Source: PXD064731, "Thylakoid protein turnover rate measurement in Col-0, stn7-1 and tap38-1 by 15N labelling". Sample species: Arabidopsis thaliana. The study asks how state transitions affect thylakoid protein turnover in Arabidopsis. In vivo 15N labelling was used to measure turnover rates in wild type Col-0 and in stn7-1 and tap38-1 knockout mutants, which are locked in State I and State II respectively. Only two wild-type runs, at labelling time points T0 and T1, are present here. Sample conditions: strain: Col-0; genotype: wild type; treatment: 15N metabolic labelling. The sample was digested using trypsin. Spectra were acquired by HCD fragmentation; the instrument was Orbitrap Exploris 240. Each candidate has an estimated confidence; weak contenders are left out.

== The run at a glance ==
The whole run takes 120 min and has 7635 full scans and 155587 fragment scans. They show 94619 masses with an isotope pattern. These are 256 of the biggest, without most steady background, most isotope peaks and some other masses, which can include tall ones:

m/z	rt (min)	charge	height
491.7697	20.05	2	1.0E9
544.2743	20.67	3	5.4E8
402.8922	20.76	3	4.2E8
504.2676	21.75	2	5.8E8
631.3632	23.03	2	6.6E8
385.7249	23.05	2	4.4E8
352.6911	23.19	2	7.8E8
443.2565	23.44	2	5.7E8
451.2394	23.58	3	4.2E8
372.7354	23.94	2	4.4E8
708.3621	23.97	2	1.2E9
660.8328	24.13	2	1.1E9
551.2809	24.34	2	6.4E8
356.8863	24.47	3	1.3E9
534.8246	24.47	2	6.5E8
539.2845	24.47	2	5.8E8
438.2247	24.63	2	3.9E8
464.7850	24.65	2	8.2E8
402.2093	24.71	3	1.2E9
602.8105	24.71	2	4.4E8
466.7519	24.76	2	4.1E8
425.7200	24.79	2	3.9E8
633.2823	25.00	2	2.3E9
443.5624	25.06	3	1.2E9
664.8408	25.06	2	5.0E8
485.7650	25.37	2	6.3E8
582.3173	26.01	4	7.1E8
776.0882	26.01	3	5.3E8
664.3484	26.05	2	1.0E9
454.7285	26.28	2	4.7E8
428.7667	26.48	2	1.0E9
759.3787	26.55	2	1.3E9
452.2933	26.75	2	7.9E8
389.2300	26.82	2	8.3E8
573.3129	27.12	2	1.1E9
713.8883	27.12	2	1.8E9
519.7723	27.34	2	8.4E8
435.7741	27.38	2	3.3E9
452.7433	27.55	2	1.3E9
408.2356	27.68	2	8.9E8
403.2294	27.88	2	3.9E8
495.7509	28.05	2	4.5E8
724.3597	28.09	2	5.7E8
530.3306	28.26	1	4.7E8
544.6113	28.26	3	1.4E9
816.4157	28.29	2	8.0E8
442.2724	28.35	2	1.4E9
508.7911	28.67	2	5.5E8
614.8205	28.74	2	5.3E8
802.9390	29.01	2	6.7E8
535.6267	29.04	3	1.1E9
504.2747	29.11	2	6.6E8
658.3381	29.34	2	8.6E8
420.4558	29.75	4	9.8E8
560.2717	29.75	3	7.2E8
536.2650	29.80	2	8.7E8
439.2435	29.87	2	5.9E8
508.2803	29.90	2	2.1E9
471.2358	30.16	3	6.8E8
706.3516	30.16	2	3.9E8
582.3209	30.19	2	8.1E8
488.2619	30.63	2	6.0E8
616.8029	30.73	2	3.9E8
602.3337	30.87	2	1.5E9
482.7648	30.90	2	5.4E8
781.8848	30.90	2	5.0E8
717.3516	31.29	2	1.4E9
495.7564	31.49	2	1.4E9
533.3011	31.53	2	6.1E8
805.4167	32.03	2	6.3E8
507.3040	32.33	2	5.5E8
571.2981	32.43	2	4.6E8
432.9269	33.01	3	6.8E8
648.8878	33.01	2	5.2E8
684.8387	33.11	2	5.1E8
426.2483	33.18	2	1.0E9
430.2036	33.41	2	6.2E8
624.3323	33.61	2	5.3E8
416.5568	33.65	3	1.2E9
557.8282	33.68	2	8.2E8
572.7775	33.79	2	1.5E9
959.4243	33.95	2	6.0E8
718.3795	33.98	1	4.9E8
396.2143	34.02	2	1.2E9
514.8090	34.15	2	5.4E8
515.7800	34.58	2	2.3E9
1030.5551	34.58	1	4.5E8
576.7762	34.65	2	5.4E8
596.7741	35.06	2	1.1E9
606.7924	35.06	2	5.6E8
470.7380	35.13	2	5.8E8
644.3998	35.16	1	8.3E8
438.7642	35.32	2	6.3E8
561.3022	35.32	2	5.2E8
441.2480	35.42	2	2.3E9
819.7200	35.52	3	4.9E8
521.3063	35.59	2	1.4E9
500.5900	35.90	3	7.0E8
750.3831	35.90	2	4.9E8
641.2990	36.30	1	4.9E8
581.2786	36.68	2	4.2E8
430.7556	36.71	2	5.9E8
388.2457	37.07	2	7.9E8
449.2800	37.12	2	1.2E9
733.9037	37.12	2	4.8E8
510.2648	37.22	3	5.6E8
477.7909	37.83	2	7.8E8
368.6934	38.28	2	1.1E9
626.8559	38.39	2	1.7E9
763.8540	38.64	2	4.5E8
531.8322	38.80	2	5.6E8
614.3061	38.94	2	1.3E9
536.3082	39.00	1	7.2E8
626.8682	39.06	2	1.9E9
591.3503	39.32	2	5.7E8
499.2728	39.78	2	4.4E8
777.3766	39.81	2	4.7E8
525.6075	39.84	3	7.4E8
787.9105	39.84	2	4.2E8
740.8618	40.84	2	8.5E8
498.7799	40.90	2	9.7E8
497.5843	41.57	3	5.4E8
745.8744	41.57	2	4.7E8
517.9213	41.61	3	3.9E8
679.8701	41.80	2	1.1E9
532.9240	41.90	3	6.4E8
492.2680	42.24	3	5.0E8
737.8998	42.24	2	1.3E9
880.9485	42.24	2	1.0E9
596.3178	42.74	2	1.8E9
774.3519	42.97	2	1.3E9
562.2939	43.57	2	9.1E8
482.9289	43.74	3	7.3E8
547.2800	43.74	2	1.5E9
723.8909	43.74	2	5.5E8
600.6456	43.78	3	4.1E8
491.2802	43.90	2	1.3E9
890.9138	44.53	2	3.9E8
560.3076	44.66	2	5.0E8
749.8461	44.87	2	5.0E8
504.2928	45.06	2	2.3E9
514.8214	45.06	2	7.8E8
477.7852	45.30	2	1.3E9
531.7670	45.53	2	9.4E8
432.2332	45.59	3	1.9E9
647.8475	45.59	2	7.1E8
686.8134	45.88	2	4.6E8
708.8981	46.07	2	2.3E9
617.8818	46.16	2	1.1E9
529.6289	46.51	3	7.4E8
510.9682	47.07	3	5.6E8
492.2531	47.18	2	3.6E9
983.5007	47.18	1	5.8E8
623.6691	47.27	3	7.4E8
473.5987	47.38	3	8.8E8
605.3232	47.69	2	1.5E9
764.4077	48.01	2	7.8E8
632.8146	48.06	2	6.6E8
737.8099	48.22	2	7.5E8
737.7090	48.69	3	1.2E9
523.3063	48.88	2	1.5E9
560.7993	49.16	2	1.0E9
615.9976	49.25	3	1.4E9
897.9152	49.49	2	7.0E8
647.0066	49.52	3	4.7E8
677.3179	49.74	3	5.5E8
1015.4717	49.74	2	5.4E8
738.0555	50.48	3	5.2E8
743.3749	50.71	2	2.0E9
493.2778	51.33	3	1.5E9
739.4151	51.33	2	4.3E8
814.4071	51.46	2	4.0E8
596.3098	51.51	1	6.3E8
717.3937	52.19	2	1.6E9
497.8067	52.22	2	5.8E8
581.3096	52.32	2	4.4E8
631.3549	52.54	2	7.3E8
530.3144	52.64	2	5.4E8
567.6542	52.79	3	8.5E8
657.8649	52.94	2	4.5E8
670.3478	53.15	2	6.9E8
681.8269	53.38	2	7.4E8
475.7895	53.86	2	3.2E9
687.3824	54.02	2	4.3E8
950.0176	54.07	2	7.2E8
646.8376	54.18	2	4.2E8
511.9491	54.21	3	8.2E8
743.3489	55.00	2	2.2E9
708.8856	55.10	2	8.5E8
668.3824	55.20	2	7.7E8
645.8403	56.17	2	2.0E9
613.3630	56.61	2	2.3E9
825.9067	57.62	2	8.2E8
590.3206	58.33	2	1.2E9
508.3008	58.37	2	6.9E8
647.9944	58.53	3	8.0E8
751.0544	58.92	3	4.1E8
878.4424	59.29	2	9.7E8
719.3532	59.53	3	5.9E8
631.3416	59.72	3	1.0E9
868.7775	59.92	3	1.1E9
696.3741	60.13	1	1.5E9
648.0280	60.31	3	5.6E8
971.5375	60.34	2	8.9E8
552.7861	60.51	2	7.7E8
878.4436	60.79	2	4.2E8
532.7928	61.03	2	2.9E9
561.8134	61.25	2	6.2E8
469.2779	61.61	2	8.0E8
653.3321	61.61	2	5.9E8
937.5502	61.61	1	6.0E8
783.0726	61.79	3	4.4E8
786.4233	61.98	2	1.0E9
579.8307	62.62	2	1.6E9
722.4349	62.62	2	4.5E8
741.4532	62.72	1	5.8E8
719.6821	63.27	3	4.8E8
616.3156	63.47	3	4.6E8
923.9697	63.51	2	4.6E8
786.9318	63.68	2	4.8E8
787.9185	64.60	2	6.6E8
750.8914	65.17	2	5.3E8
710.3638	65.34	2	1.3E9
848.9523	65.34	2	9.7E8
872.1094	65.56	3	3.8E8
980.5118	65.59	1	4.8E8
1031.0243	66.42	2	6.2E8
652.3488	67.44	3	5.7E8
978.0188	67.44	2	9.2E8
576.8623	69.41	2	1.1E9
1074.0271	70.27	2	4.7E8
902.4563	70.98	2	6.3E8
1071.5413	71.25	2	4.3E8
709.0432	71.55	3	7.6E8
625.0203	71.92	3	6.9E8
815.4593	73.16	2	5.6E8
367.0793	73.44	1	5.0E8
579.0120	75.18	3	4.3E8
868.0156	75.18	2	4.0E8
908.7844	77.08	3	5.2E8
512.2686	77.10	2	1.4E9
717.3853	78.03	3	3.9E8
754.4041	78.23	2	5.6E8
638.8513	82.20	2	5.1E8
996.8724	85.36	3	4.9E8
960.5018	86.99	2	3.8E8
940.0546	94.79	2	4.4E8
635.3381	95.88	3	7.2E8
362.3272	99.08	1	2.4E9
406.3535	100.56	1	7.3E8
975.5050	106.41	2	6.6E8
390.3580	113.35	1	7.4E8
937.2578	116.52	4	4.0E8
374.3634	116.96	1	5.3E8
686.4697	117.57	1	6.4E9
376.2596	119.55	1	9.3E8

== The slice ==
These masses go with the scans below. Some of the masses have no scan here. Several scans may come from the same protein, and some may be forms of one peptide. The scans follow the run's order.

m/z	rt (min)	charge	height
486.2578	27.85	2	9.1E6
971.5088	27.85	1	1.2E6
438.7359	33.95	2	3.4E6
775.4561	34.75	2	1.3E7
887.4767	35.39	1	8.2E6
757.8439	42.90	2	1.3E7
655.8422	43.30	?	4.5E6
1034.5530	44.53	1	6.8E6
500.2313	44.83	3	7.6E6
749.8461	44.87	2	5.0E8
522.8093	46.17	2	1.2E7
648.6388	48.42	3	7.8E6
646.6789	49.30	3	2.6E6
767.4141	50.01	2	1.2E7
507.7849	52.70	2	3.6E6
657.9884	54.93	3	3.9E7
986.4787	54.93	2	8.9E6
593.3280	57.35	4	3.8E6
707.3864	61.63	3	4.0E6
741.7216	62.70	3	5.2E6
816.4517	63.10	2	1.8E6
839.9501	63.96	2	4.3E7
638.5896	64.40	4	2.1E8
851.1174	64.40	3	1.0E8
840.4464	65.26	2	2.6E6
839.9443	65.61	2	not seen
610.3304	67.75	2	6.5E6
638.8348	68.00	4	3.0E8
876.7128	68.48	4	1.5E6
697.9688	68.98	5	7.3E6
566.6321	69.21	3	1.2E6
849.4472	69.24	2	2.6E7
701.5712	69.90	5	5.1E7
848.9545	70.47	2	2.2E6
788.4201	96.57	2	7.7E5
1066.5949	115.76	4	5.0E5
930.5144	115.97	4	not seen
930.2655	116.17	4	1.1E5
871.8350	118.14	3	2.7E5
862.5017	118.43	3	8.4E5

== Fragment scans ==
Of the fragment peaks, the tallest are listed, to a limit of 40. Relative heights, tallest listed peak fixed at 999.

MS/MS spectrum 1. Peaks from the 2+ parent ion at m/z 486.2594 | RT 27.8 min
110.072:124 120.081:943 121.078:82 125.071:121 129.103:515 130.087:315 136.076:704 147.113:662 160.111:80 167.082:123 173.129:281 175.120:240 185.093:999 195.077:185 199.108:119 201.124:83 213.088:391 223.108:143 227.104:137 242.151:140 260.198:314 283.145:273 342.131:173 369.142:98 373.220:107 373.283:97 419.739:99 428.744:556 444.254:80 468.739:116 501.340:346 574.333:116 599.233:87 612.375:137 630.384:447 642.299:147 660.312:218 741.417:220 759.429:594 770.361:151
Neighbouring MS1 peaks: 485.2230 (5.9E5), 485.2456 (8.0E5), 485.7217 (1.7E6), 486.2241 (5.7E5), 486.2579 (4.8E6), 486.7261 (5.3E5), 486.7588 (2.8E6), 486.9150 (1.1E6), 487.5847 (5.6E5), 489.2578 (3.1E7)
Top hit: DPEQ(+0.98)GALLK
Reliability: confident
Peak labels: 129.103 is y1-H2O, 130.087 is y1-NH3, 147.113 is y1, 185.093 is a2, 195.077 is b2-H2O, 199.108 is internal PE-CO, 213.088 is b2, 227.104 is internal PE, 242.151 is internal GAL, 260.198 is y2, 342.131 is b3, 373.283 is y3, 419.739 is y8-H2O(2+), 428.744 is y8(2+), 501.340 is y5, 599.233 is b6, 630.384 is y6, 741.417 is y7-H2O, 759.429 is y7

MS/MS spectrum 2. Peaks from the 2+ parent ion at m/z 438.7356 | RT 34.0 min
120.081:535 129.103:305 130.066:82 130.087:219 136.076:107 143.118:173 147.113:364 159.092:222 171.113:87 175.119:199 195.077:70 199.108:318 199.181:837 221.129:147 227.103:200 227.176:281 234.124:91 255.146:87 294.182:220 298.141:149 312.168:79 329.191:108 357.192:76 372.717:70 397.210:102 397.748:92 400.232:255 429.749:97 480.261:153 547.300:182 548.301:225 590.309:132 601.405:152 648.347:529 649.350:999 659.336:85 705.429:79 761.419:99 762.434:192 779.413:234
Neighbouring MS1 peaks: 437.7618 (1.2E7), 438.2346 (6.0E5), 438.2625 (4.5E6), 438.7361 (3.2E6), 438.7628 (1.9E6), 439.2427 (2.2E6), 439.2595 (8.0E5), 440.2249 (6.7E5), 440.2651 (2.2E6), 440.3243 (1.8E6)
Top hit: PEAVWFK
Reliability: confident
Peak labels: 120.081 is immonium F, 129.103 is y1-H2O, 130.087 is y1-NH3, 147.113 is y1, 159.092 is immonium W, 199.108 is a2, 227.103 is b2, 294.182 is y2, 298.141 is b3, 357.192 is internal AVW, 397.210 is b4, 480.261 is y3, 779.413 is y6

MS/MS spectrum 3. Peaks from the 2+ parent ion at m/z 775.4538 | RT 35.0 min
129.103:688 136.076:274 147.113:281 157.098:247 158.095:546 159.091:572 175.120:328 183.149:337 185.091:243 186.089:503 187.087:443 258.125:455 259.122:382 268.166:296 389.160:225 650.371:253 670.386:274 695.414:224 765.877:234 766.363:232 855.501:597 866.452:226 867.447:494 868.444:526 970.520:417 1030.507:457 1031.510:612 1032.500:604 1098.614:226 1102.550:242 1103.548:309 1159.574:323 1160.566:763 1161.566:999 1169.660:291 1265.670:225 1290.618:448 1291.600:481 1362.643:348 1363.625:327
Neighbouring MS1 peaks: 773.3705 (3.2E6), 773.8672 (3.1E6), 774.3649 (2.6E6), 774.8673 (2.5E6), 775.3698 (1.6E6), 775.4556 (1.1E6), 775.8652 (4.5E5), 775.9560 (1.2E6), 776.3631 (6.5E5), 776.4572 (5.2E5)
Top hit: PLGLAKDPEQGALLK
Reliability: confident
Peak labels: 129.103 is y1-H2O, 147.113 is y1, 183.149 is a2, 268.166 is b3, 670.386 is y13(2+), 695.414 is b7, 855.501 is y8, 970.520 is y9, 1098.614 is y10, 1169.660 is y11

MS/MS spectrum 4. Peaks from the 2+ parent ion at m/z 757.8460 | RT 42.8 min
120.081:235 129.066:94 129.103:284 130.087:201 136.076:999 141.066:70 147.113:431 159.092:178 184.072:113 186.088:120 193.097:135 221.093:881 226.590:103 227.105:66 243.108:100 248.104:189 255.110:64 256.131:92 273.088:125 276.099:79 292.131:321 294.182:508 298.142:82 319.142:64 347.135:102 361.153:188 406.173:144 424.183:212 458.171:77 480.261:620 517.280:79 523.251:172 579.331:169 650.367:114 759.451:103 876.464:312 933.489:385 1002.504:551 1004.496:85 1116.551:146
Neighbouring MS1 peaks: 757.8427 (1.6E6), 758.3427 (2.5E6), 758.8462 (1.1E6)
Top hit: unidentified

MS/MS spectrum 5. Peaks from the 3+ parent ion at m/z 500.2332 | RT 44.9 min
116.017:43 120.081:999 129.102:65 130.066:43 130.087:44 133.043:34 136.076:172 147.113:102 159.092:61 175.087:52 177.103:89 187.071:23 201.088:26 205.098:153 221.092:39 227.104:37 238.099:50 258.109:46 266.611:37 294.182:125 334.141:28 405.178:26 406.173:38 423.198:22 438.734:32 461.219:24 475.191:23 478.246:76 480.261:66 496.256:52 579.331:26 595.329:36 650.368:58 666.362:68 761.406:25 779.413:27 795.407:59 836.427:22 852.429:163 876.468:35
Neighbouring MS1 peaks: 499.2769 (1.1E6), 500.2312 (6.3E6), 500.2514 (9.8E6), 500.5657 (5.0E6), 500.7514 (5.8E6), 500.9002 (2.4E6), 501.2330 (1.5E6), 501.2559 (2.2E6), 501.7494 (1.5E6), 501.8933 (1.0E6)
Compared with scan 2, the neutral mass is about 622.22 Da heavier. The peaks in common include that scan's y1, y2, y3 and y6.
Top hit: YGANC(+57.02)GPEAVWFK
Reliability: confident
Peak labels: 120.081 is immonium F, 129.102 is y1-H2O, 130.087 is y1-NH3, 133.043 is immonium C(cam), 136.076 is immonium Y, 147.113 is y1, 159.092 is immonium W, 201.088 is internal EA, 221.092 is b2, 227.104 is internal PE, 294.182 is y2, 406.173 is b4, 438.734 is y7(2+), 480.261 is y3, 579.331 is y4, 650.368 is y5, 761.406 is y6-H2O, 779.413 is y6, 876.468 is y7

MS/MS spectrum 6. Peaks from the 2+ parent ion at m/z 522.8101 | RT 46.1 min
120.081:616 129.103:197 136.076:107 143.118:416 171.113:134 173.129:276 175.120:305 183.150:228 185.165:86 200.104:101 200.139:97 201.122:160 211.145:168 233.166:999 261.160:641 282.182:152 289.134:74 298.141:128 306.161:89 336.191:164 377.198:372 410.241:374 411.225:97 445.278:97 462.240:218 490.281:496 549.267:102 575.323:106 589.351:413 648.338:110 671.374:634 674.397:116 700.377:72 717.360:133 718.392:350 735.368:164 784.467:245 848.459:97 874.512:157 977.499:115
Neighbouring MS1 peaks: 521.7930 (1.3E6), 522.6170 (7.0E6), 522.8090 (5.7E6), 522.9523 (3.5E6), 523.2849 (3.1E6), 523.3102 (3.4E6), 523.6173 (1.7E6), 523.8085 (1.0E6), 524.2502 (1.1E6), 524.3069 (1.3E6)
Top hit: FIIPEALNK
Reliability: confident
Peak labels: 120.081 is immonium F, 129.103 is y1-H2O, 233.166 is a2, 261.160 is b2, 298.141 is internal PEA, 336.191 is y6(2+), 411.225 is internal IPEA, 445.278 is y4, 671.374 is b6, 784.467 is b7

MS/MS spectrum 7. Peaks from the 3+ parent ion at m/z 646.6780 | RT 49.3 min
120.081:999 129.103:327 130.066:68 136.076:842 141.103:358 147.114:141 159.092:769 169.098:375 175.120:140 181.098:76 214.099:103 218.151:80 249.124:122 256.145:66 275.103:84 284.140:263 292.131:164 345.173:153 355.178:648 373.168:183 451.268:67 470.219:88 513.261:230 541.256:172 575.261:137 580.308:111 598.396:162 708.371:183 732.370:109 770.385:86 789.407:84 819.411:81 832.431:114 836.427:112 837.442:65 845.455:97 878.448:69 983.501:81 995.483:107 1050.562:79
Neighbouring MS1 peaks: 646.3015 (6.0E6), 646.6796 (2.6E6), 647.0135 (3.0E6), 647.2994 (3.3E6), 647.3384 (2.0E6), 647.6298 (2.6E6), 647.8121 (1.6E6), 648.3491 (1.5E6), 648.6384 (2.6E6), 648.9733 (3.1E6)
Top hit: FEDKLHPGGPFDPLGLAK
Reliability: tentative
Peak labels: 120.081 is immonium F, 129.103 is y1-H2O, 147.114 is y1, 218.151 is y2, 249.124 is a2, 598.396 is y6, 770.385 is b6

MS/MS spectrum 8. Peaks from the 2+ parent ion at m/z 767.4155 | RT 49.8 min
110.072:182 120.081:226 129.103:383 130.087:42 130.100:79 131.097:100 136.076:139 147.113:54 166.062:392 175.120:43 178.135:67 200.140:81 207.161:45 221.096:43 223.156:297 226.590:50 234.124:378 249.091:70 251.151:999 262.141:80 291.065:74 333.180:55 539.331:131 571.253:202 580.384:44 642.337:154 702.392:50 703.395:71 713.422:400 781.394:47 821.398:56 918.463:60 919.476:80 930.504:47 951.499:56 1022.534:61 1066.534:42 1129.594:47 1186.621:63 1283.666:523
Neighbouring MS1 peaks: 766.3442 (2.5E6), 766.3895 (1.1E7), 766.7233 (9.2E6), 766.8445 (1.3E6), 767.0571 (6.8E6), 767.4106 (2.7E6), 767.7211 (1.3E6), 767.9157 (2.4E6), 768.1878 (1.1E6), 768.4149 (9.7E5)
Top hit: LHPGGPFDPLGLAKD
Reliability: confident
Peak labels: 110.072 is immonium H, 120.081 is immonium F, 200.140 is internal AK, 223.156 is a2, 251.151 is b2, 262.141 is y2, 333.180 is y3, 571.253 is internal PGGPFD, 580.384 is internal PLGLAK, 642.337 is y13(2+), 713.422 is y7, 821.398 is b8, 1129.594 is y11, 1186.621 is y12, 1283.666 is y13

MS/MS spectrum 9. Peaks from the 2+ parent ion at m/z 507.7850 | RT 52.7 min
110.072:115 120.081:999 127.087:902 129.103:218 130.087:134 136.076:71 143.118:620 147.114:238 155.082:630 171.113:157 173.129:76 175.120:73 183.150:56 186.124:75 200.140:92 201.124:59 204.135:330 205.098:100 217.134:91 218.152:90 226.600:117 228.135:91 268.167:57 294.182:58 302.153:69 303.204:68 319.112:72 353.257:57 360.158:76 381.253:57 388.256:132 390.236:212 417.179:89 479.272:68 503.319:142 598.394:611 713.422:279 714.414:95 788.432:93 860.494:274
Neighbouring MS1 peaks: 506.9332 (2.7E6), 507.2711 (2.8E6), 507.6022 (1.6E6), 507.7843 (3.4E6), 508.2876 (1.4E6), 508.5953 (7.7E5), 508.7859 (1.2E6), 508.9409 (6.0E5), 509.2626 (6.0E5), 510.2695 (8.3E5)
Top hit: GPFDPLGLAK
Reliability: confident
Peak labels: 120.081 is immonium F, 127.087 is a2, 129.103 is y1-H2O, 130.087 is y1-NH3, 143.118 is internal LG-CO, 147.114 is y1, 155.082 is b2, 171.113 is internal LG, 200.140 is y2-H2O, 201.124 is y2-NH3, 218.152 is y2, 268.167 is internal PLG, 302.153 is b3, 360.158 is internal PFD, 381.253 is internal PLGL, 388.256 is y4, 417.179 is b4, 479.272 is y9(2+), 598.394 is y6, 713.422 is y7, 860.494 is y8

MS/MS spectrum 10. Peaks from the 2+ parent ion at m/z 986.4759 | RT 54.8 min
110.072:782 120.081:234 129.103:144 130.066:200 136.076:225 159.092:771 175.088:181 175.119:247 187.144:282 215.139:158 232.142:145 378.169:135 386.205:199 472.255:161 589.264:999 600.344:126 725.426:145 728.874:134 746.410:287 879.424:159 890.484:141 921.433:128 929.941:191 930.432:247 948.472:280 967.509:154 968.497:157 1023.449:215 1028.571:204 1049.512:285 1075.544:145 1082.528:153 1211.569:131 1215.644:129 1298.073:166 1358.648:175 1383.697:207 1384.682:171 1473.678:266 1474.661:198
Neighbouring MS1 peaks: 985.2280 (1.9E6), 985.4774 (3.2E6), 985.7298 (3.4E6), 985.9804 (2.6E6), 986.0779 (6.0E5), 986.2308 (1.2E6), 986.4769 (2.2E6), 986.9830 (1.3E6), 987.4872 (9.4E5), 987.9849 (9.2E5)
Top hit: ITNGLDFEDKLHPGGPFD
Reliability: confident
Peak labels: 110.072 is immonium H, 120.081 is immonium F, 187.144 is a2, 215.139 is b2, 378.169 is y3, 386.205 is b4, 589.264 is y6, 879.424 is y16(2+), 921.433 is y17-NH3(2+), 929.941 is y17(2+), 967.509 is y9, 1082.528 is y10, 1211.569 is y11, 1358.648 is y12, 1383.697 is b12, 1473.678 is y13

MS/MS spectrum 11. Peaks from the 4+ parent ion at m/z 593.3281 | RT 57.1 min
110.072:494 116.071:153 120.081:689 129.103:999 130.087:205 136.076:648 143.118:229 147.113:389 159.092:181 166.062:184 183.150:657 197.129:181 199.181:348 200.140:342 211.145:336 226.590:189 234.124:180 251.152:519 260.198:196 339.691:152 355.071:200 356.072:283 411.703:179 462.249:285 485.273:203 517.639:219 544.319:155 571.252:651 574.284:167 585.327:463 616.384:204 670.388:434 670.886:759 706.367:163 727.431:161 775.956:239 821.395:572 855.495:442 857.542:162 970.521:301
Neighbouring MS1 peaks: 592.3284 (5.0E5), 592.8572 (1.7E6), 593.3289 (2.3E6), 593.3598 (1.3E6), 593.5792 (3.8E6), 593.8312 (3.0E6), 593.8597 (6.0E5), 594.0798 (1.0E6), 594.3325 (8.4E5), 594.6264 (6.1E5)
Relative to scan 3, this peptide measures about 820.39 Da heavier. Recurring here: that scan's y1, y8, y9 and y13(2+).
Top hit: LHPGGPFDPLGLAKDPEQGALLK
Reliability: fairly confident
Peak labels: 110.072 is immonium H, 120.081 is immonium F, 129.103 is y1-H2O, 130.087 is y1-NH3, 147.113 is y1, 251.152 is b2, 260.198 is y2, 462.249 is b5, 571.252 is internal PGGPFD, 585.327 is y11(2+), 670.388 is y13(2+), 706.367 is b7, 821.395 is b8, 855.495 is y8, 970.521 is y9

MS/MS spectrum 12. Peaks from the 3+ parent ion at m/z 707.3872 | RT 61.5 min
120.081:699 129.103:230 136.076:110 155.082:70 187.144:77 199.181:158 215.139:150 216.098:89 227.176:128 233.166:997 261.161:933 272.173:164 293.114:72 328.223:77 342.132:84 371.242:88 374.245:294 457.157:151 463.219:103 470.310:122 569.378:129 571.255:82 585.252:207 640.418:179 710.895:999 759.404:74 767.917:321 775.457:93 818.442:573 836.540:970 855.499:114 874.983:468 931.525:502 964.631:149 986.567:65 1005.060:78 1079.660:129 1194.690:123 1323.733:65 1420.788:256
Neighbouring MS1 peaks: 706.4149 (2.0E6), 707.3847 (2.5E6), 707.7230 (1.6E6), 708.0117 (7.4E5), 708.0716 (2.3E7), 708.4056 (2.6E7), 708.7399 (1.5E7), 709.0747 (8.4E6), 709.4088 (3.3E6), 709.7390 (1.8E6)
Top hit: PGGPFDPLGLAKDPEQGALLK
Reliability: tentative
Peak labels: 120.081 is immonium F, 129.103 is y1-H2O, 155.082 is b2, 187.144 is y3(2+), 571.255 is b6, 775.457 is y15(2+), 855.499 is y8

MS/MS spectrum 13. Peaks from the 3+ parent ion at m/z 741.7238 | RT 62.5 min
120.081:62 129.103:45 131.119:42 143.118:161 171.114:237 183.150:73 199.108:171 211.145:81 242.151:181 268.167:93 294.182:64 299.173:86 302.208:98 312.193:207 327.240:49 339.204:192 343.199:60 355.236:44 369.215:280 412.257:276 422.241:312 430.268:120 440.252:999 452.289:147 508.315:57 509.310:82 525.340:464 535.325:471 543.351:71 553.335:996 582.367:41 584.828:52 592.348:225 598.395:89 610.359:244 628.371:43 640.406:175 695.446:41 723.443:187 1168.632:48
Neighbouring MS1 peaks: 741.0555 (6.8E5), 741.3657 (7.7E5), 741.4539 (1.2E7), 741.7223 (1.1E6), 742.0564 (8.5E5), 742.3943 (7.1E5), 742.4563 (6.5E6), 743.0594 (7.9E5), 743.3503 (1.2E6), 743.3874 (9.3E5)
Top hit: GLDFEDKLHPGGPFDPLGLAK
Reliability: tentative
Peak labels: 120.081 is immonium F, 129.103 is y1-H2O, 143.118 is a2, 171.114 is b2, 422.241 is y8-NH3(2+), 584.828 is y12(2+), 598.395 is y6, 1168.632 is y12

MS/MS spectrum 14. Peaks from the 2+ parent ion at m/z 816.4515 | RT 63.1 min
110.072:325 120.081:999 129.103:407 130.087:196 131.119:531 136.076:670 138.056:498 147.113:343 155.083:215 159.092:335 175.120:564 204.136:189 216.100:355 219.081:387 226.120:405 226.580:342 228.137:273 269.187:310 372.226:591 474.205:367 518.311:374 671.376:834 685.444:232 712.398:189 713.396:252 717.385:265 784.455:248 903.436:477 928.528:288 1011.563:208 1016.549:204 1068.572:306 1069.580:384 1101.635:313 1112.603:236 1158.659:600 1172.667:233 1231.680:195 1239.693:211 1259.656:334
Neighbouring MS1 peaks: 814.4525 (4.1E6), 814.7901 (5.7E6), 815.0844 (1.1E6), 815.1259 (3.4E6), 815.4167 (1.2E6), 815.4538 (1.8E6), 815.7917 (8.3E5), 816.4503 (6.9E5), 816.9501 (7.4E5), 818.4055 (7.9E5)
Top hit: AM(+15.99)LGAAGFIIPEALNK
Reliability: fairly confident
Peak labels: 120.081 is immonium F, 129.103 is y1-H2O, 130.087 is y1-NH3, 147.113 is y1, 155.083 is b2-CH4SO, 219.081 is b2, 671.376 is y6, 784.455 is y7, 1101.635 is y10, 1172.667 is y11

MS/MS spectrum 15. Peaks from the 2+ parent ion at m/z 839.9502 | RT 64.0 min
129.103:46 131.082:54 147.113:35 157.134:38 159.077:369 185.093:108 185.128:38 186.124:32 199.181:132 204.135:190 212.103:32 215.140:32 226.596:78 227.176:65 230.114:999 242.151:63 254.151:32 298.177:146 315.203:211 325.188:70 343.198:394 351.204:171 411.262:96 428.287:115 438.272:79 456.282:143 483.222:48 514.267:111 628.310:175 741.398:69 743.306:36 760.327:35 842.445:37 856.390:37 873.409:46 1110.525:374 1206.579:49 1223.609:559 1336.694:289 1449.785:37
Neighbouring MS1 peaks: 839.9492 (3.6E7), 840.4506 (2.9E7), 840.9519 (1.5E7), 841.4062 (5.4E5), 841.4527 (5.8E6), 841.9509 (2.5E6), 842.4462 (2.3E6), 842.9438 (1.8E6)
Top hit: TGALLLD(-18.01)GNTLNYFGK
Reliability: fairly confident
Peak labels: 129.103 is y1-H2O, 131.082 is a2, 147.113 is y1, 157.134 is internal AL-CO, 159.077 is b2, 185.128 is internal AL, 186.124 is y2-H2O, 199.181 is internal LL-CO, 204.135 is y2, 212.103 is b3-H2O, 215.140 is internal TL, 227.176 is internal LL, 230.114 is b3, 242.151 is internal GAL, 315.203 is a4, 325.188 is b4-H2O, 343.198 is b4, 351.204 is y3, 428.287 is a5, 438.272 is b5-H2O, 456.282 is b5, 514.267 is y4, 628.310 is y5, 741.398 is y6, 842.445 is y7, 1110.525 is y10, 1206.579 is y11-NH3, 1223.609 is y11, 1336.694 is y12, 1449.785 is y13

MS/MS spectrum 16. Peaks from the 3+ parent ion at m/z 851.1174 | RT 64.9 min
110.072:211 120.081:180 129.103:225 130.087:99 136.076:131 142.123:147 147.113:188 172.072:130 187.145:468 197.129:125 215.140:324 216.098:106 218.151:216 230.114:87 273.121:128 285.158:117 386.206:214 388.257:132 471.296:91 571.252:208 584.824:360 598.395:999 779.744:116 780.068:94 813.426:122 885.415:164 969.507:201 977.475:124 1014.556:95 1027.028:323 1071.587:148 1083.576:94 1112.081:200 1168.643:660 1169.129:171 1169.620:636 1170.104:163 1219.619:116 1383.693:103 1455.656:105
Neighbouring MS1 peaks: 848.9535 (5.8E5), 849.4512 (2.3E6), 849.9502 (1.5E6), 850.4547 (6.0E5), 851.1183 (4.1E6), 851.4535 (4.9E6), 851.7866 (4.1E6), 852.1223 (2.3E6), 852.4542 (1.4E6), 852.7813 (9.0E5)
Against scan 10, this peptide measures about 579.39 Da heavier. Recurring here: scan 10's b2, b4 and b12. Moved by the same mass, divided by the ion's charge: that scan's y6 to 1168.643 (y12 here), y17(2+) to 1219.619 (y23(2+) here).
Top hit: ITNGLDFEDKLHPGGPFDPLGLAK
Reliability: confident
Peak labels: 110.072 is immonium H, 120.081 is immonium F, 129.103 is y1-H2O, 130.087 is y1-NH3, 147.113 is y1, 172.072 is internal NG, 187.145 is a2, 197.129 is b2-H2O, 215.140 is b2, 216.098 is internal TN, 218.151 is y2, 273.121 is internal TNG, 285.158 is internal NGL, 386.206 is b4, 388.257 is y4, 571.252 is internal PGGPFD, 584.824 is y12(2+), 598.395 is y6, 969.507 is y18(2+), 977.475 is b18(2+), 1027.028 is y19(2+), 1071.587 is y11, 1083.576 is y20(2+), 1112.081 is y21(2+), 1168.643 is y12, 1219.619 is y23(2+), 1383.693 is b12

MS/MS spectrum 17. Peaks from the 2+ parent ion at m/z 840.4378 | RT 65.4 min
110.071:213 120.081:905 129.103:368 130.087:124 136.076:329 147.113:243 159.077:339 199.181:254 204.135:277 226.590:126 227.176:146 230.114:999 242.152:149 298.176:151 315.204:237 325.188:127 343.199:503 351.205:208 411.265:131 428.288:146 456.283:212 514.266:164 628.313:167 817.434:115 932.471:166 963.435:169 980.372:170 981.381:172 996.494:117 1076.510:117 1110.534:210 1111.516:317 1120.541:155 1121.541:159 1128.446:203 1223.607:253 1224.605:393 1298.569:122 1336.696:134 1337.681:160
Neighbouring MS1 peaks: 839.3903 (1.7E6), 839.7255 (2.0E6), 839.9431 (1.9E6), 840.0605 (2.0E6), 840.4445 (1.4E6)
Compared with scan 15, the neutral mass is about 0.98 Da heavier. Shared peaks include that scan's b3, b4, b5, y1, y2, y3, y4 and y5. Shifted by that mass: scan 15's y10 to 1111.516, y11 to 1224.605, y12 to 1337.681.
Top hit: TGALLLDGN(-17.03)TLNYFGK
Reliability: leaning
Peak labels: 120.081 is immonium F, 129.103 is y1-H2O, 130.087 is y1-NH3, 136.076 is immonium Y, 147.113 is y1, 159.077 is b2, 199.181 is internal LL-CO, 204.135 is y2, 227.176 is internal LL, 230.114 is b3, 242.152 is internal GAL, 315.204 is a4, 325.188 is b4-H2O, 343.199 is b4, 351.205 is y3, 428.288 is a5, 456.283 is b5, 514.266 is y4, 628.313 is y5, 1111.516 is y10, 1224.605 is y11, 1337.681 is y12

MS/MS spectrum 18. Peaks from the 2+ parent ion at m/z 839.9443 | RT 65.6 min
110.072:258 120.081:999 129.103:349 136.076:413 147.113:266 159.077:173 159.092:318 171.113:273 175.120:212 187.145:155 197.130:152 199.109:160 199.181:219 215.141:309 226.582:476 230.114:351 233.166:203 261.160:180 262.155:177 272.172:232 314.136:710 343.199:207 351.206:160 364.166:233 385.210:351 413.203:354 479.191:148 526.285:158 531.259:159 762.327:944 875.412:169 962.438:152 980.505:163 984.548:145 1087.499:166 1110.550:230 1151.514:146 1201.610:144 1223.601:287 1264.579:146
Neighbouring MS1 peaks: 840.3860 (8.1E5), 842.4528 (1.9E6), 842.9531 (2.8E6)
Top hit: TGALLLD(-18.01)GNTLNYFGK
Reliability: doubtful
Close rivals: TGALLLDGNT(-18.01)LNYFGK - doubtful
The peaks do not settle the modification site.
Peak labels for the leading candidate: 120.081 is immonium F, 129.103 is y1-H2O, 136.076 is immonium Y, 147.113 is y1, 159.077 is b2, 230.114 is b3, 343.199 is b4, 351.206 is y3, 1223.601 is y11

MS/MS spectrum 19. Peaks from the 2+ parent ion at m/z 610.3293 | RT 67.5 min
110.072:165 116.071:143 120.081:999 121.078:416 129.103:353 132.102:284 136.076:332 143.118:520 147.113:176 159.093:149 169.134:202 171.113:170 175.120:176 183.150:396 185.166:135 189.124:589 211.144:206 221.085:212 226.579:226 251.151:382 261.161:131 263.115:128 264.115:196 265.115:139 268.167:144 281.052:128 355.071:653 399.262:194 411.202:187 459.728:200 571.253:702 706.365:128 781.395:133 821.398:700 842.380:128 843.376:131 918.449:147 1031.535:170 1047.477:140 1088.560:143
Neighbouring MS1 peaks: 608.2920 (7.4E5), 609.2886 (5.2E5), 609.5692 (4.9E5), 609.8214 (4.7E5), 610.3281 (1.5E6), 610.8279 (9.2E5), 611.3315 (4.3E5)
Against scan 11, this peptide measures about 1150.64 Da lighter. Shared peaks include scan 11's b2, b7 and b8.
Top hit: LHPGGPFDPLGL
Reliability: confident
Peak labels: 110.072 is immonium H, 120.081 is immonium F, 132.102 is y1, 171.113 is y2-H2O, 189.124 is y2, 251.151 is b2, 268.167 is internal PLG, 399.262 is y4, 411.202 is b8(2+), 459.728 is b9(2+), 571.253 is internal PGGPFD, 706.365 is b7, 821.398 is b8, 918.449 is b9, 1031.535 is b10, 1088.560 is b11

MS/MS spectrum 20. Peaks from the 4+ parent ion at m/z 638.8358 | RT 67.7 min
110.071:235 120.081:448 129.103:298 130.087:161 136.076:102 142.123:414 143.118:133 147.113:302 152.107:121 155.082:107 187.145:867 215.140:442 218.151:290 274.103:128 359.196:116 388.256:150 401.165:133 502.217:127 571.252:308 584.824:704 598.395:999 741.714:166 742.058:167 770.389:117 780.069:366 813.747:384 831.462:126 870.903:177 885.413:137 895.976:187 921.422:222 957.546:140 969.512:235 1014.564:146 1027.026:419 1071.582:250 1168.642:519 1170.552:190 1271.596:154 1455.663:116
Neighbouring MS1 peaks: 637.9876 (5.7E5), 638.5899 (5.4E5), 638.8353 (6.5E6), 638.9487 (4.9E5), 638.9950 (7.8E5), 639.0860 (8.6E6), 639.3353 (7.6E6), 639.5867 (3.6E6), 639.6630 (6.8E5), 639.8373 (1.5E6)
Against scan 16, this peptide measures about 0.98 Da heavier. Shared peaks include scan 16's y2, y4, y6, y11, y12, y12(2+), y18(2+) and y19(2+).
Top hit: ITN(+0.98)GLDFEDKLHPGGPFDPLGLAK
Reliability: leaning
Close rivals: ITNGLDFEDKLHPGGPFDPLGLAK via the M+1 peak - doubtful
A deamidated peptide is hard to tell from a heavier isotope of the unmodified one.
Peak labels for the leading candidate: 110.071 is immonium H, 120.081 is immonium F, 129.103 is y1-H2O, 130.087 is y1-NH3, 147.113 is y1, 155.082 is internal PG, 187.145 is a2, 215.140 is b2, 218.151 is y2, 274.103 is internal TN(+0.98)G, 388.256 is y4, 401.165 is internal N(+0.98)GLD, 571.252 is internal PGGPFD, 584.824 is y12(2+), 598.395 is y6, 780.069 is y22(3+), 813.747 is y23(3+), 831.462 is y16(2+), 895.976 is y17(2+), 957.546 is y9, 969.512 is y18(2+), 1014.564 is y10, 1027.026 is y19(2+), 1071.582 is y11, 1168.642 is y12

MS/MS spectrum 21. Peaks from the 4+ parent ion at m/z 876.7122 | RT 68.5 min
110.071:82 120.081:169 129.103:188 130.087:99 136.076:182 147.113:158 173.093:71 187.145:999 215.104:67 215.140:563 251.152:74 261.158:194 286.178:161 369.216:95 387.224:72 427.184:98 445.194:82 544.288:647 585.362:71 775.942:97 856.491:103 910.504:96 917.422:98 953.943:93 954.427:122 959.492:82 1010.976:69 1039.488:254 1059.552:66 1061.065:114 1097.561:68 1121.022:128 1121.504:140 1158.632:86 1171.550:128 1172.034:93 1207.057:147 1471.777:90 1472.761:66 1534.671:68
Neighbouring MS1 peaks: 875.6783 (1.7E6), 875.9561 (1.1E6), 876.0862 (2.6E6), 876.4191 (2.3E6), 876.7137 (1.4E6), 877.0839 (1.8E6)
Relative to scan 16, this peptide measures about 952.49 Da heavier. The peaks in common include that scan's b2 and y1. Shifted by that mass, divided by the ion's charge: scan 16's y12(2+) to 1061.065 (y21(2+) here).
Top hit: ITNGLDFEDKLHPGGPFDPLGLAKDPEQ(+0.98)GALLK
Reliability: tentative
Peak labels: 110.071 is immonium H, 120.081 is immonium F, 129.103 is y1-H2O, 130.087 is y1-NH3, 147.113 is y1, 187.145 is y3(2+), 215.140 is b2, 775.942 is y15(2+), 856.491 is y8, 1061.065 is y21(2+)

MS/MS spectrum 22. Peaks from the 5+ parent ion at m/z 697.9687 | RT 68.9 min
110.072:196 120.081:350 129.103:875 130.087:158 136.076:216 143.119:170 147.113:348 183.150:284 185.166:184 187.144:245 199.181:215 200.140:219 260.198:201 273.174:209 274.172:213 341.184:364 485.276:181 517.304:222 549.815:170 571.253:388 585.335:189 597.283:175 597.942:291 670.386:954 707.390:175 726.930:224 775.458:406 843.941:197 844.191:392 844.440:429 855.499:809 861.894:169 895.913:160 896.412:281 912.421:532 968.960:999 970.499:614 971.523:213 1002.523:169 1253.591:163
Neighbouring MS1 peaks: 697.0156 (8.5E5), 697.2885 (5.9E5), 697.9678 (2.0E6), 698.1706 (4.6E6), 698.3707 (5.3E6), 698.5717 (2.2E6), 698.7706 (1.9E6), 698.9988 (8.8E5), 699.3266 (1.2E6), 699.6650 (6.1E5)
Top hit: ITN(-17.03)GLDFEDKLHPGGPFDPLGLAKDPEQGALLK
Reliability: doubtful
Peak labels: 110.072 is immonium H, 120.081 is immonium F, 129.103 is y1-H2O, 130.087 is y1-NH3, 147.113 is y1, 187.144 is y3(2+), 200.140 is internal AK, 260.198 is y2, 341.184 is internal KDP, 517.304 is y15(3+), 549.815 is y10(2+), 571.253 is internal PGGPFD, 585.335 is y11(2+), 597.283 is b6, 670.386 is y13(2+), 707.390 is y21(3+), 726.930 is y14(2+), 775.458 is y15(2+), 855.499 is y8, 968.960 is b18(2+)

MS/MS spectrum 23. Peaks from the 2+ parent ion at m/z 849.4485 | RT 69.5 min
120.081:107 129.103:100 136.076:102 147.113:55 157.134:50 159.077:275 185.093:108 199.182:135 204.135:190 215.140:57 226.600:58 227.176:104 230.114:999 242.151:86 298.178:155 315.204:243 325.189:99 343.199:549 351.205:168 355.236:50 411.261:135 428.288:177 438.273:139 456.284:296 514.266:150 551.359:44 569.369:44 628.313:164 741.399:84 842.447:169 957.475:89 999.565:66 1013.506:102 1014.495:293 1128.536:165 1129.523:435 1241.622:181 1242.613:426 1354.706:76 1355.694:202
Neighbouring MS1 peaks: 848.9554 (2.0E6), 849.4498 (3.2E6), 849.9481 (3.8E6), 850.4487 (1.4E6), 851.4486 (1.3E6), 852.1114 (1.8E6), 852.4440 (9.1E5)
Relative to scan 15, the neutral mass is about 19.00 Da heavier. Shared peaks include that scan's b4, b5, y1, y2, y3, y4, y5 and y7. Moved by the same mass: that scan's y10 to 1129.523, y11 to 1242.613, y12 to 1355.694.
Top hit: TGALLLDGN(+0.98)TLNYFGK
Reliability: confident
Peak labels: 120.081 is immonium F, 129.103 is y1-H2O, 136.076 is immonium Y, 147.113 is y1, 159.077 is b2, 199.182 is internal LL-CO, 204.135 is y2, 215.140 is internal TL, 227.176 is internal LL, 230.114 is b3, 242.151 is internal GAL, 315.204 is a4, 325.189 is b4-H2O, 343.199 is b4, 351.205 is y3, 355.236 is internal GALL, 428.288 is a5, 438.273 is b5-H2O, 456.284 is b5, 514.266 is y4, 551.359 is b6-H2O, 569.369 is b6, 628.313 is y5, 842.447 is y7, 1014.495 is y9, 1129.523 is y10, 1242.613 is y11, 1355.694 is y12

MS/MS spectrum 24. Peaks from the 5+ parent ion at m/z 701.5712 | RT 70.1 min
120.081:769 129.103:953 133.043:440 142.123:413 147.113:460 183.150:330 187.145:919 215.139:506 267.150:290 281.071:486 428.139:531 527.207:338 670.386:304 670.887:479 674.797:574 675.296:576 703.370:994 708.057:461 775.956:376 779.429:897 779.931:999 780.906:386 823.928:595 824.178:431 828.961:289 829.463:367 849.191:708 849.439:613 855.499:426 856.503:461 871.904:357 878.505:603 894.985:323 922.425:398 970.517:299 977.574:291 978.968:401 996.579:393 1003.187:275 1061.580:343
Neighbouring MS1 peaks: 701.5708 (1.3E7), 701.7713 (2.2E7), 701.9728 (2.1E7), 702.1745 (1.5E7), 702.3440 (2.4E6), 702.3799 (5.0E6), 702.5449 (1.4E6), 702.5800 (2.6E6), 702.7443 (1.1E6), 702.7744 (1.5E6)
Top hit: ITN(+0.98)GLDFEDKLHPGGPFDPLGLAKDPEQGALLK
Reliability: doubtful
Close rivals: ITNGLDFEDKLHPGGPFDPLGLAKDPEQGALLK via the M+1 peak - doubtful
Peak labels for the leading candidate: 120.081 is immonium F, 129.103 is y1-H2O, 147.113 is y1, 187.145 is y3(2+), 215.139 is b2, 670.386 is y13(2+), 670.887 is y13(2+) isotope, 855.499 is y8, 856.503 is y8 isotope, 970.517 is y9

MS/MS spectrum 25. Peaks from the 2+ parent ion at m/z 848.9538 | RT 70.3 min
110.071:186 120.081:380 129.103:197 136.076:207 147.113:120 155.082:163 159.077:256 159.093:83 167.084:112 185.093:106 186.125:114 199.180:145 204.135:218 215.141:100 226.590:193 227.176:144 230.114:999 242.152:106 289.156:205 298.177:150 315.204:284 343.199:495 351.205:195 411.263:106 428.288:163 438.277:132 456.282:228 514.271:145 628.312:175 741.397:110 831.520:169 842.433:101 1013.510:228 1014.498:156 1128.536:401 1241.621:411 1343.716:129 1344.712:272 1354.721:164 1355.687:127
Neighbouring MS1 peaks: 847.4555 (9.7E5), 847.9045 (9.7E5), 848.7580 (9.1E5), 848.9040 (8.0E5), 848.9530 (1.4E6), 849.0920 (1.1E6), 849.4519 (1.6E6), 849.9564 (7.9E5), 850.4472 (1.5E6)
Relative to scan 23, the neutral mass is about 0.99 Da lighter. Recurring here: scan 23's b3, b4, b5, y1, y2, y3, y4 and y5. Moved by the same mass: that scan's y9 to 1013.510, y10 to 1128.536, y11 to 1241.621.
Top hit: TGALLLDGNTLNYFGK
Reliability: confident
Peak labels: 120.081 is immonium F, 129.103 is y1-H2O, 136.076 is immonium Y, 147.113 is y1, 159.077 is b2, 186.125 is y2-H2O, 199.180 is internal LL-CO, 204.135 is y2, 215.141 is internal TL, 227.176 is internal LL, 230.114 is b3, 242.152 is internal GAL, 315.204 is a4, 343.199 is b4, 351.205 is y3, 428.288 is a5, 438.277 is b5-H2O, 456.282 is b5, 514.271 is y4, 628.312 is y5, 741.397 is y6, 1013.510 is y9, 1128.536 is y10, 1241.621 is y11

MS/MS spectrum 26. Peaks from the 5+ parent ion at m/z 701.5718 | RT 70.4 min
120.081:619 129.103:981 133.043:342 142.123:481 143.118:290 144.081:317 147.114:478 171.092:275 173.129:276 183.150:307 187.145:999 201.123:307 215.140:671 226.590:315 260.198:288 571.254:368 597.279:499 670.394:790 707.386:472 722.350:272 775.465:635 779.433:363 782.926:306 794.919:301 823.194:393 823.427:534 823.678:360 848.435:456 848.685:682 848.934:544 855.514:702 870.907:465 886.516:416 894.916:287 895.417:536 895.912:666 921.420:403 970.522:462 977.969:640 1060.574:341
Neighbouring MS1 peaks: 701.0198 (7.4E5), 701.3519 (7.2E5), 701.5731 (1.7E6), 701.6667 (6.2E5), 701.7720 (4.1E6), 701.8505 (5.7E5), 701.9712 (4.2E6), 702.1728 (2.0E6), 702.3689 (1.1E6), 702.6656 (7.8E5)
Relative to scan 11, this peptide measures about 1133.54 Da heavier. The peaks in common include scan 11's y1, y2 and y9.
Top hit: ITN(+0.98)GLDFEDKLHPGGPFDPLGLAKDPEQGALLK
Reliability: leaning
Peak labels: 120.081 is immonium F, 129.103 is y1-H2O, 147.114 is y1, 187.145 is y3(2+), 215.140 is b2, 260.198 is y2, 571.254 is internal PGGPFD, 707.386 is y21(3+), 970.522 is y9, 977.969 is b18(2+), 1060.574 is y21(2+)

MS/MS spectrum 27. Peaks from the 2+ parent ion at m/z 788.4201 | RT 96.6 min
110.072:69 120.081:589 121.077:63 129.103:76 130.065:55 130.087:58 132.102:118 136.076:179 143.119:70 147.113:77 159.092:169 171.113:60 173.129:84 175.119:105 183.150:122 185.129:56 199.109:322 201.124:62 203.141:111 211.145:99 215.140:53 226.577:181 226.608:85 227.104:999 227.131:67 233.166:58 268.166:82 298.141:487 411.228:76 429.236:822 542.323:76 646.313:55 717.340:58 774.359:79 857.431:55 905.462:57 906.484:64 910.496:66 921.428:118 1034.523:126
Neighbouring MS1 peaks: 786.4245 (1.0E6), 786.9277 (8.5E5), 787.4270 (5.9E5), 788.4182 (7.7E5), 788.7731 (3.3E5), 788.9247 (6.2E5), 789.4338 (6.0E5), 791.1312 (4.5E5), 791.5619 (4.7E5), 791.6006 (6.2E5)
Top hit: WAM(+15.99)LGAAGFIIPEAL
Reliability: leaning
Close rivals: W(+15.99)AMLGAAGFIIPEAL - doubtful
The peaks do not settle the modification site.
Peak labels for the leading candidate: 120.081 is immonium F, 132.102 is y1, 159.092 is immonium W, 185.129 is y2-H2O, 203.141 is y2, 298.141 is internal PEA, 411.228 is y4-H2O, 429.236 is y4, 542.323 is y5, 646.313 is b6, 717.340 is b7, 774.359 is b8, 857.431 is b9-CH4SO, 921.428 is b9, 1034.523 is b10

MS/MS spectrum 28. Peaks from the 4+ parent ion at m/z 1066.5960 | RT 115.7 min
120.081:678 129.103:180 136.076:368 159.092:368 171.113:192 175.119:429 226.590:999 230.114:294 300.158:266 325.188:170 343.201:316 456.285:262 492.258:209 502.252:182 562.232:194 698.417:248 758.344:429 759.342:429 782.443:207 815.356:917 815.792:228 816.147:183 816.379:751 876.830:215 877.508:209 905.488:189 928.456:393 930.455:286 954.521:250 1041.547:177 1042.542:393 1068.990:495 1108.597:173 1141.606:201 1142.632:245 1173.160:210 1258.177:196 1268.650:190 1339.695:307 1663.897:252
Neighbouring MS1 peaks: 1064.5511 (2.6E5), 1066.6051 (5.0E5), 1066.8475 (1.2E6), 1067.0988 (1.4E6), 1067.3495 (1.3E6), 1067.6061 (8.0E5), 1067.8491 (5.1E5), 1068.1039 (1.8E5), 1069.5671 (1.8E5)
Relative to scan 25, the neutral mass is about 2566.46 Da heavier. The peaks in common include that scan's b3, b4 and b5.
Top hit: TGALLLDGNTLNYFGKNIPINLVLAVVAEVVLLGGAEYYR
Reliability: tentative
Peak labels: 120.081 is immonium F, 136.076 is immonium Y, 175.119 is y1, 230.114 is b3, 300.158 is internal VAE, 325.188 is b4-H2O, 343.201 is b4, 456.285 is b5, 758.344 is y6, 815.356 is y7, 928.456 is y8, 1041.547 is y9

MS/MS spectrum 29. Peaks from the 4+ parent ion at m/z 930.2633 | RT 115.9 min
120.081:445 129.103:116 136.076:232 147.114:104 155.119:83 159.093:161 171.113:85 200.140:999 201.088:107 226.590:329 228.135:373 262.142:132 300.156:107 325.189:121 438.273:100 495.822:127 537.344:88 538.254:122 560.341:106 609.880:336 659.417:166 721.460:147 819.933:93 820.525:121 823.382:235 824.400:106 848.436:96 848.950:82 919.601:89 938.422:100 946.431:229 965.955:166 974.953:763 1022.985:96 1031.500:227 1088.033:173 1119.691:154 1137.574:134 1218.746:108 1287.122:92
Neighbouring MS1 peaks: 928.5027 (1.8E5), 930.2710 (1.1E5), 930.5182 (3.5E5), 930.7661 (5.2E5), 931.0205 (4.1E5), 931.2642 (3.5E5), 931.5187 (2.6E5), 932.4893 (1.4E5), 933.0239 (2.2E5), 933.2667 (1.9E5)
Top hit: NIPINLVLAVVAEVVLLGGAEYYRITNGLDFEDK
Reliability: tentative
Peak labels: 120.081 is immonium F, 129.103 is y1-H2O, 136.076 is immonium Y, 147.114 is y1, 200.140 is a2, 228.135 is b2, 262.142 is y2, 300.156 is internal VAE, 325.189 is b3, 438.273 is b4, 537.344 is internal PINLV, 538.254 is y4, 823.382 is y7, 965.955 is y17-NH3(2+)

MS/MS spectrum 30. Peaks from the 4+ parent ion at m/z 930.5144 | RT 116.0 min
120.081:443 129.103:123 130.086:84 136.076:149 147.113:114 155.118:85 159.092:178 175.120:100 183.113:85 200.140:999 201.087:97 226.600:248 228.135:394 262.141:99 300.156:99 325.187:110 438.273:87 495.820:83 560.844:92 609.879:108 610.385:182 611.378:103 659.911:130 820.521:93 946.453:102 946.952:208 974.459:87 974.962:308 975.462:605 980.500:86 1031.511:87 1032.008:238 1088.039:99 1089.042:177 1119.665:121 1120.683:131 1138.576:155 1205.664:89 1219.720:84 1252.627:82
Top hit: NIPINLVLAVVAEVVLLGGAEYYRITN(+0.98)GLDFEDK
Reliability: leaning
Peak labels: 120.081 is immonium F, 129.103 is y1-H2O, 130.086 is y1-NH3, 136.076 is immonium Y, 147.113 is y1, 200.140 is a2, 201.087 is internal AE, 228.135 is b2, 262.141 is y2, 300.156 is internal VAE, 325.187 is b3, 438.273 is b4, 946.453 is y16(2+), 946.952 is y16(2+) isotope, 974.962 is y17(2+), 975.462 is y17(2+) isotope, 1031.511 is y18(2+), 1088.039 is y19(2+)

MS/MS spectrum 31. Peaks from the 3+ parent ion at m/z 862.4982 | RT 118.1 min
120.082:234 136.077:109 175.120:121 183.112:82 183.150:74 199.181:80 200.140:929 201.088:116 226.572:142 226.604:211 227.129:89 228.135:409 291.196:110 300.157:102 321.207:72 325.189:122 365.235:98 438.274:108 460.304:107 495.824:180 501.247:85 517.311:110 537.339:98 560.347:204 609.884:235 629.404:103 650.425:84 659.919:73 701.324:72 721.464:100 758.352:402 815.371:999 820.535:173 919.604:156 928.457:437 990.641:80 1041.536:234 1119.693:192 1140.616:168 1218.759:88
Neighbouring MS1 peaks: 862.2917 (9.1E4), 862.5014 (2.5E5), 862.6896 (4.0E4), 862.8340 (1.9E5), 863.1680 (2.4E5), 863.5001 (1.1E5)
Top hit: NIPINLVLAVVAEVVLLGGAEYYR
Reliability: fairly confident
Peak labels: 136.077 is immonium Y, 175.120 is y1, 200.140 is a2, 201.088 is internal AE, 228.135 is b2, 300.157 is internal VAE, 325.189 is b3, 438.274 is b4, 501.247 is y3, 537.339 is internal PINLV, 650.425 is internal PINLVL, 701.324 is y5, 758.352 is y6, 815.371 is y7, 928.457 is y8, 1041.536 is y9, 1140.616 is y10

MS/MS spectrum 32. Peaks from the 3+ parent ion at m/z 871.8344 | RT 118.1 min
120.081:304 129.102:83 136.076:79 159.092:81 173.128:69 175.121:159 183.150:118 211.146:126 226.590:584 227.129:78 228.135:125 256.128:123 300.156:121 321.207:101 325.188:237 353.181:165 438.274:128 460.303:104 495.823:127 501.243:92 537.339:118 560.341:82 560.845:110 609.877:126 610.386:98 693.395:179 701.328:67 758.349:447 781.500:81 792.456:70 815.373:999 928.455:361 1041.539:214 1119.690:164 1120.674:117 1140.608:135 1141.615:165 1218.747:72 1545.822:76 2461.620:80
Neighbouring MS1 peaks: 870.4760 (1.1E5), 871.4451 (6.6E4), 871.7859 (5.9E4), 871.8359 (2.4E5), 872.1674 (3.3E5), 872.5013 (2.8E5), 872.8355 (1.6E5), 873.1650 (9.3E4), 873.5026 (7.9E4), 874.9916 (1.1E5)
Relative to scan 31, the neutral mass is about 28.01 Da heavier. Recurring here: scan 31's y1, y3, y5, y6, y7, y8, y9 and y10.
Top hit: (+27.99)-NIPINLVLAVVAEVVLLGGAEYYR
Reliability: leaning
Peak labels: 136.076 is immonium Y, 175.121 is y1, 183.150 is internal IP-CO, 211.146 is internal IP, 228.135 is a2, 256.128 is b2, 300.156 is internal VAE, 325.188 is a3, 353.181 is b3, 438.274 is internal IPIN, 501.243 is y3, 537.339 is internal PINLV, 693.395 is b6, 701.328 is y5, 758.349 is y6, 792.456 is b7, 815.373 is y7, 928.455 is y8, 1041.539 is y9, 1140.608 is y10, 1141.615 is y10 isotope

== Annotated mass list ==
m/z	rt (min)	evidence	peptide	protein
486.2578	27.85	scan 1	DPEQ(+0.98)GALLK	LHCB5
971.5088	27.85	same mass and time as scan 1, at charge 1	DPEQ(+0.98)GALLK	LHCB5
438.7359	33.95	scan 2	PEAVWFK	LHCB5
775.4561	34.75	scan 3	PLGLAKDPEQGALLK	LHCB5
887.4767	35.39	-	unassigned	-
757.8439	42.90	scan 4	unassigned	-
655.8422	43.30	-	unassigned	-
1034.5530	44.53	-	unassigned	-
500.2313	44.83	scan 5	YGANC(+57.02)GPEAVWFK	LHCB5
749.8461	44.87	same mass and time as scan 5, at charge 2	YGANC(+57.02)GPEAVWFK	LHCB5
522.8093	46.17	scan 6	FIIPEALNK	LHCB5
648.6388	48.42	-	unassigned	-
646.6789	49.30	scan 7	FEDKLHPGGPFDPLGLAK (uncertain)	LHCB5, if the peptide is right
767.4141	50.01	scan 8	LHPGGPFDPLGLAKD	LHCB5
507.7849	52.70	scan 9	GPFDPLGLAK	LHCB5
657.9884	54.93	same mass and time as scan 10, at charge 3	ITNGLDFEDKLHPGGPFD	LHCB5
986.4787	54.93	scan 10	ITNGLDFEDKLHPGGPFD	LHCB5
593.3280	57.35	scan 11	LHPGGPFDPLGLAKDPEQGALLK	LHCB5
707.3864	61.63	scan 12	PGGPFDPLGLAKDPEQGALLK (uncertain)	LHCB5, if the peptide is right
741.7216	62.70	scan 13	GLDFEDKLHPGGPFDPLGLAK (uncertain)	LHCB5, if the peptide is right
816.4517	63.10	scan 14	AM(+15.99)LGAAGFIIPEALNK	LHCB5
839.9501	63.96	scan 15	TGALLLD(-18.01)GNTLNYFGK	LHCB5
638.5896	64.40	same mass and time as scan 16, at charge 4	ITNGLDFEDKLHPGGPFDPLGLAK	LHCB5
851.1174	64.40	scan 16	ITNGLDFEDKLHPGGPFDPLGLAK	LHCB5
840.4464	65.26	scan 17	TGALLLDGN(-17.03)TLNYFGK (uncertain)	LHCB5, if the peptide is right
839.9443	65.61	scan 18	TGALLLD(-18.01)GNTLNYFGK (only a guess)	LHCB5, if the peptide is right
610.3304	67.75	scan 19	LHPGGPFDPLGL	LHCB5
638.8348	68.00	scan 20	ITN(+0.98)GLDFEDKLHPGGPFDPLGLAK (uncertain)	LHCB5
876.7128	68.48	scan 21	ITNGLDFEDKLHPGGPFDPLGLAKDPEQ(+0.98)GALLK (uncertain)	LHCB5, if the peptide is right
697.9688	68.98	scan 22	ITN(-17.03)GLDFEDKLHPGGPFDPLGLAKDPEQGALLK (only a guess)	LHCB5, if the peptide is right
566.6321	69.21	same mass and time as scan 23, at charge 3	TGALLLDGN(+0.98)TLNYFGK	LHCB5
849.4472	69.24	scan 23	TGALLLDGN(+0.98)TLNYFGK	LHCB5
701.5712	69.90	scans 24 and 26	ITN(+0.98)GLDFEDKLHPGGPFDPLGLAKDPEQGALLK (uncertain)	LHCB5, if the peptide is right
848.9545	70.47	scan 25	TGALLLDGNTLNYFGK	LHCB5
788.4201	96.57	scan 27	WAM(+15.99)LGAAGFIIPEAL (site uncertain)	LHCB5
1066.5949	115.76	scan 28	TGALLLDGNTLNYFGKNIPINLVLAVVAEVVLLGGAEYYR (uncertain)	LHCB5, if the peptide is right
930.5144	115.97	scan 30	NIPINLVLAVVAEVVLLGGAEYYRITN(+0.98)GLDFEDK (uncertain)	LHCB5, if the peptide is right
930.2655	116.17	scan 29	NIPINLVLAVVAEVVLLGGAEYYRITNGLDFEDK (uncertain)	LHCB5, if the peptide is right
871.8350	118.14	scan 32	(+27.99)-NIPINLVLAVVAEVVLLGGAEYYR (uncertain)	LHCB5, if the peptide is right
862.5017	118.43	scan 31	NIPINLVLAVVAEVVLLGGAEYYR	LHCB5

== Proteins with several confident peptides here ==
- Scans 1, 2, 3, 5, 6, 8, 9, 10, 11, 14, 15, 16, 19, 20, 23, 25, 27 and 31: 15 peptides of Chlorophyll a-b binding protein CP26, chloroplastic (LHCB5, Q9XF89). These scans cover residues 120-222 of its 280 residues. Scans 7, 12, 13, 17, 18, 21, 22, 24, 26, 28, 29, 30 and 32 may belong here too.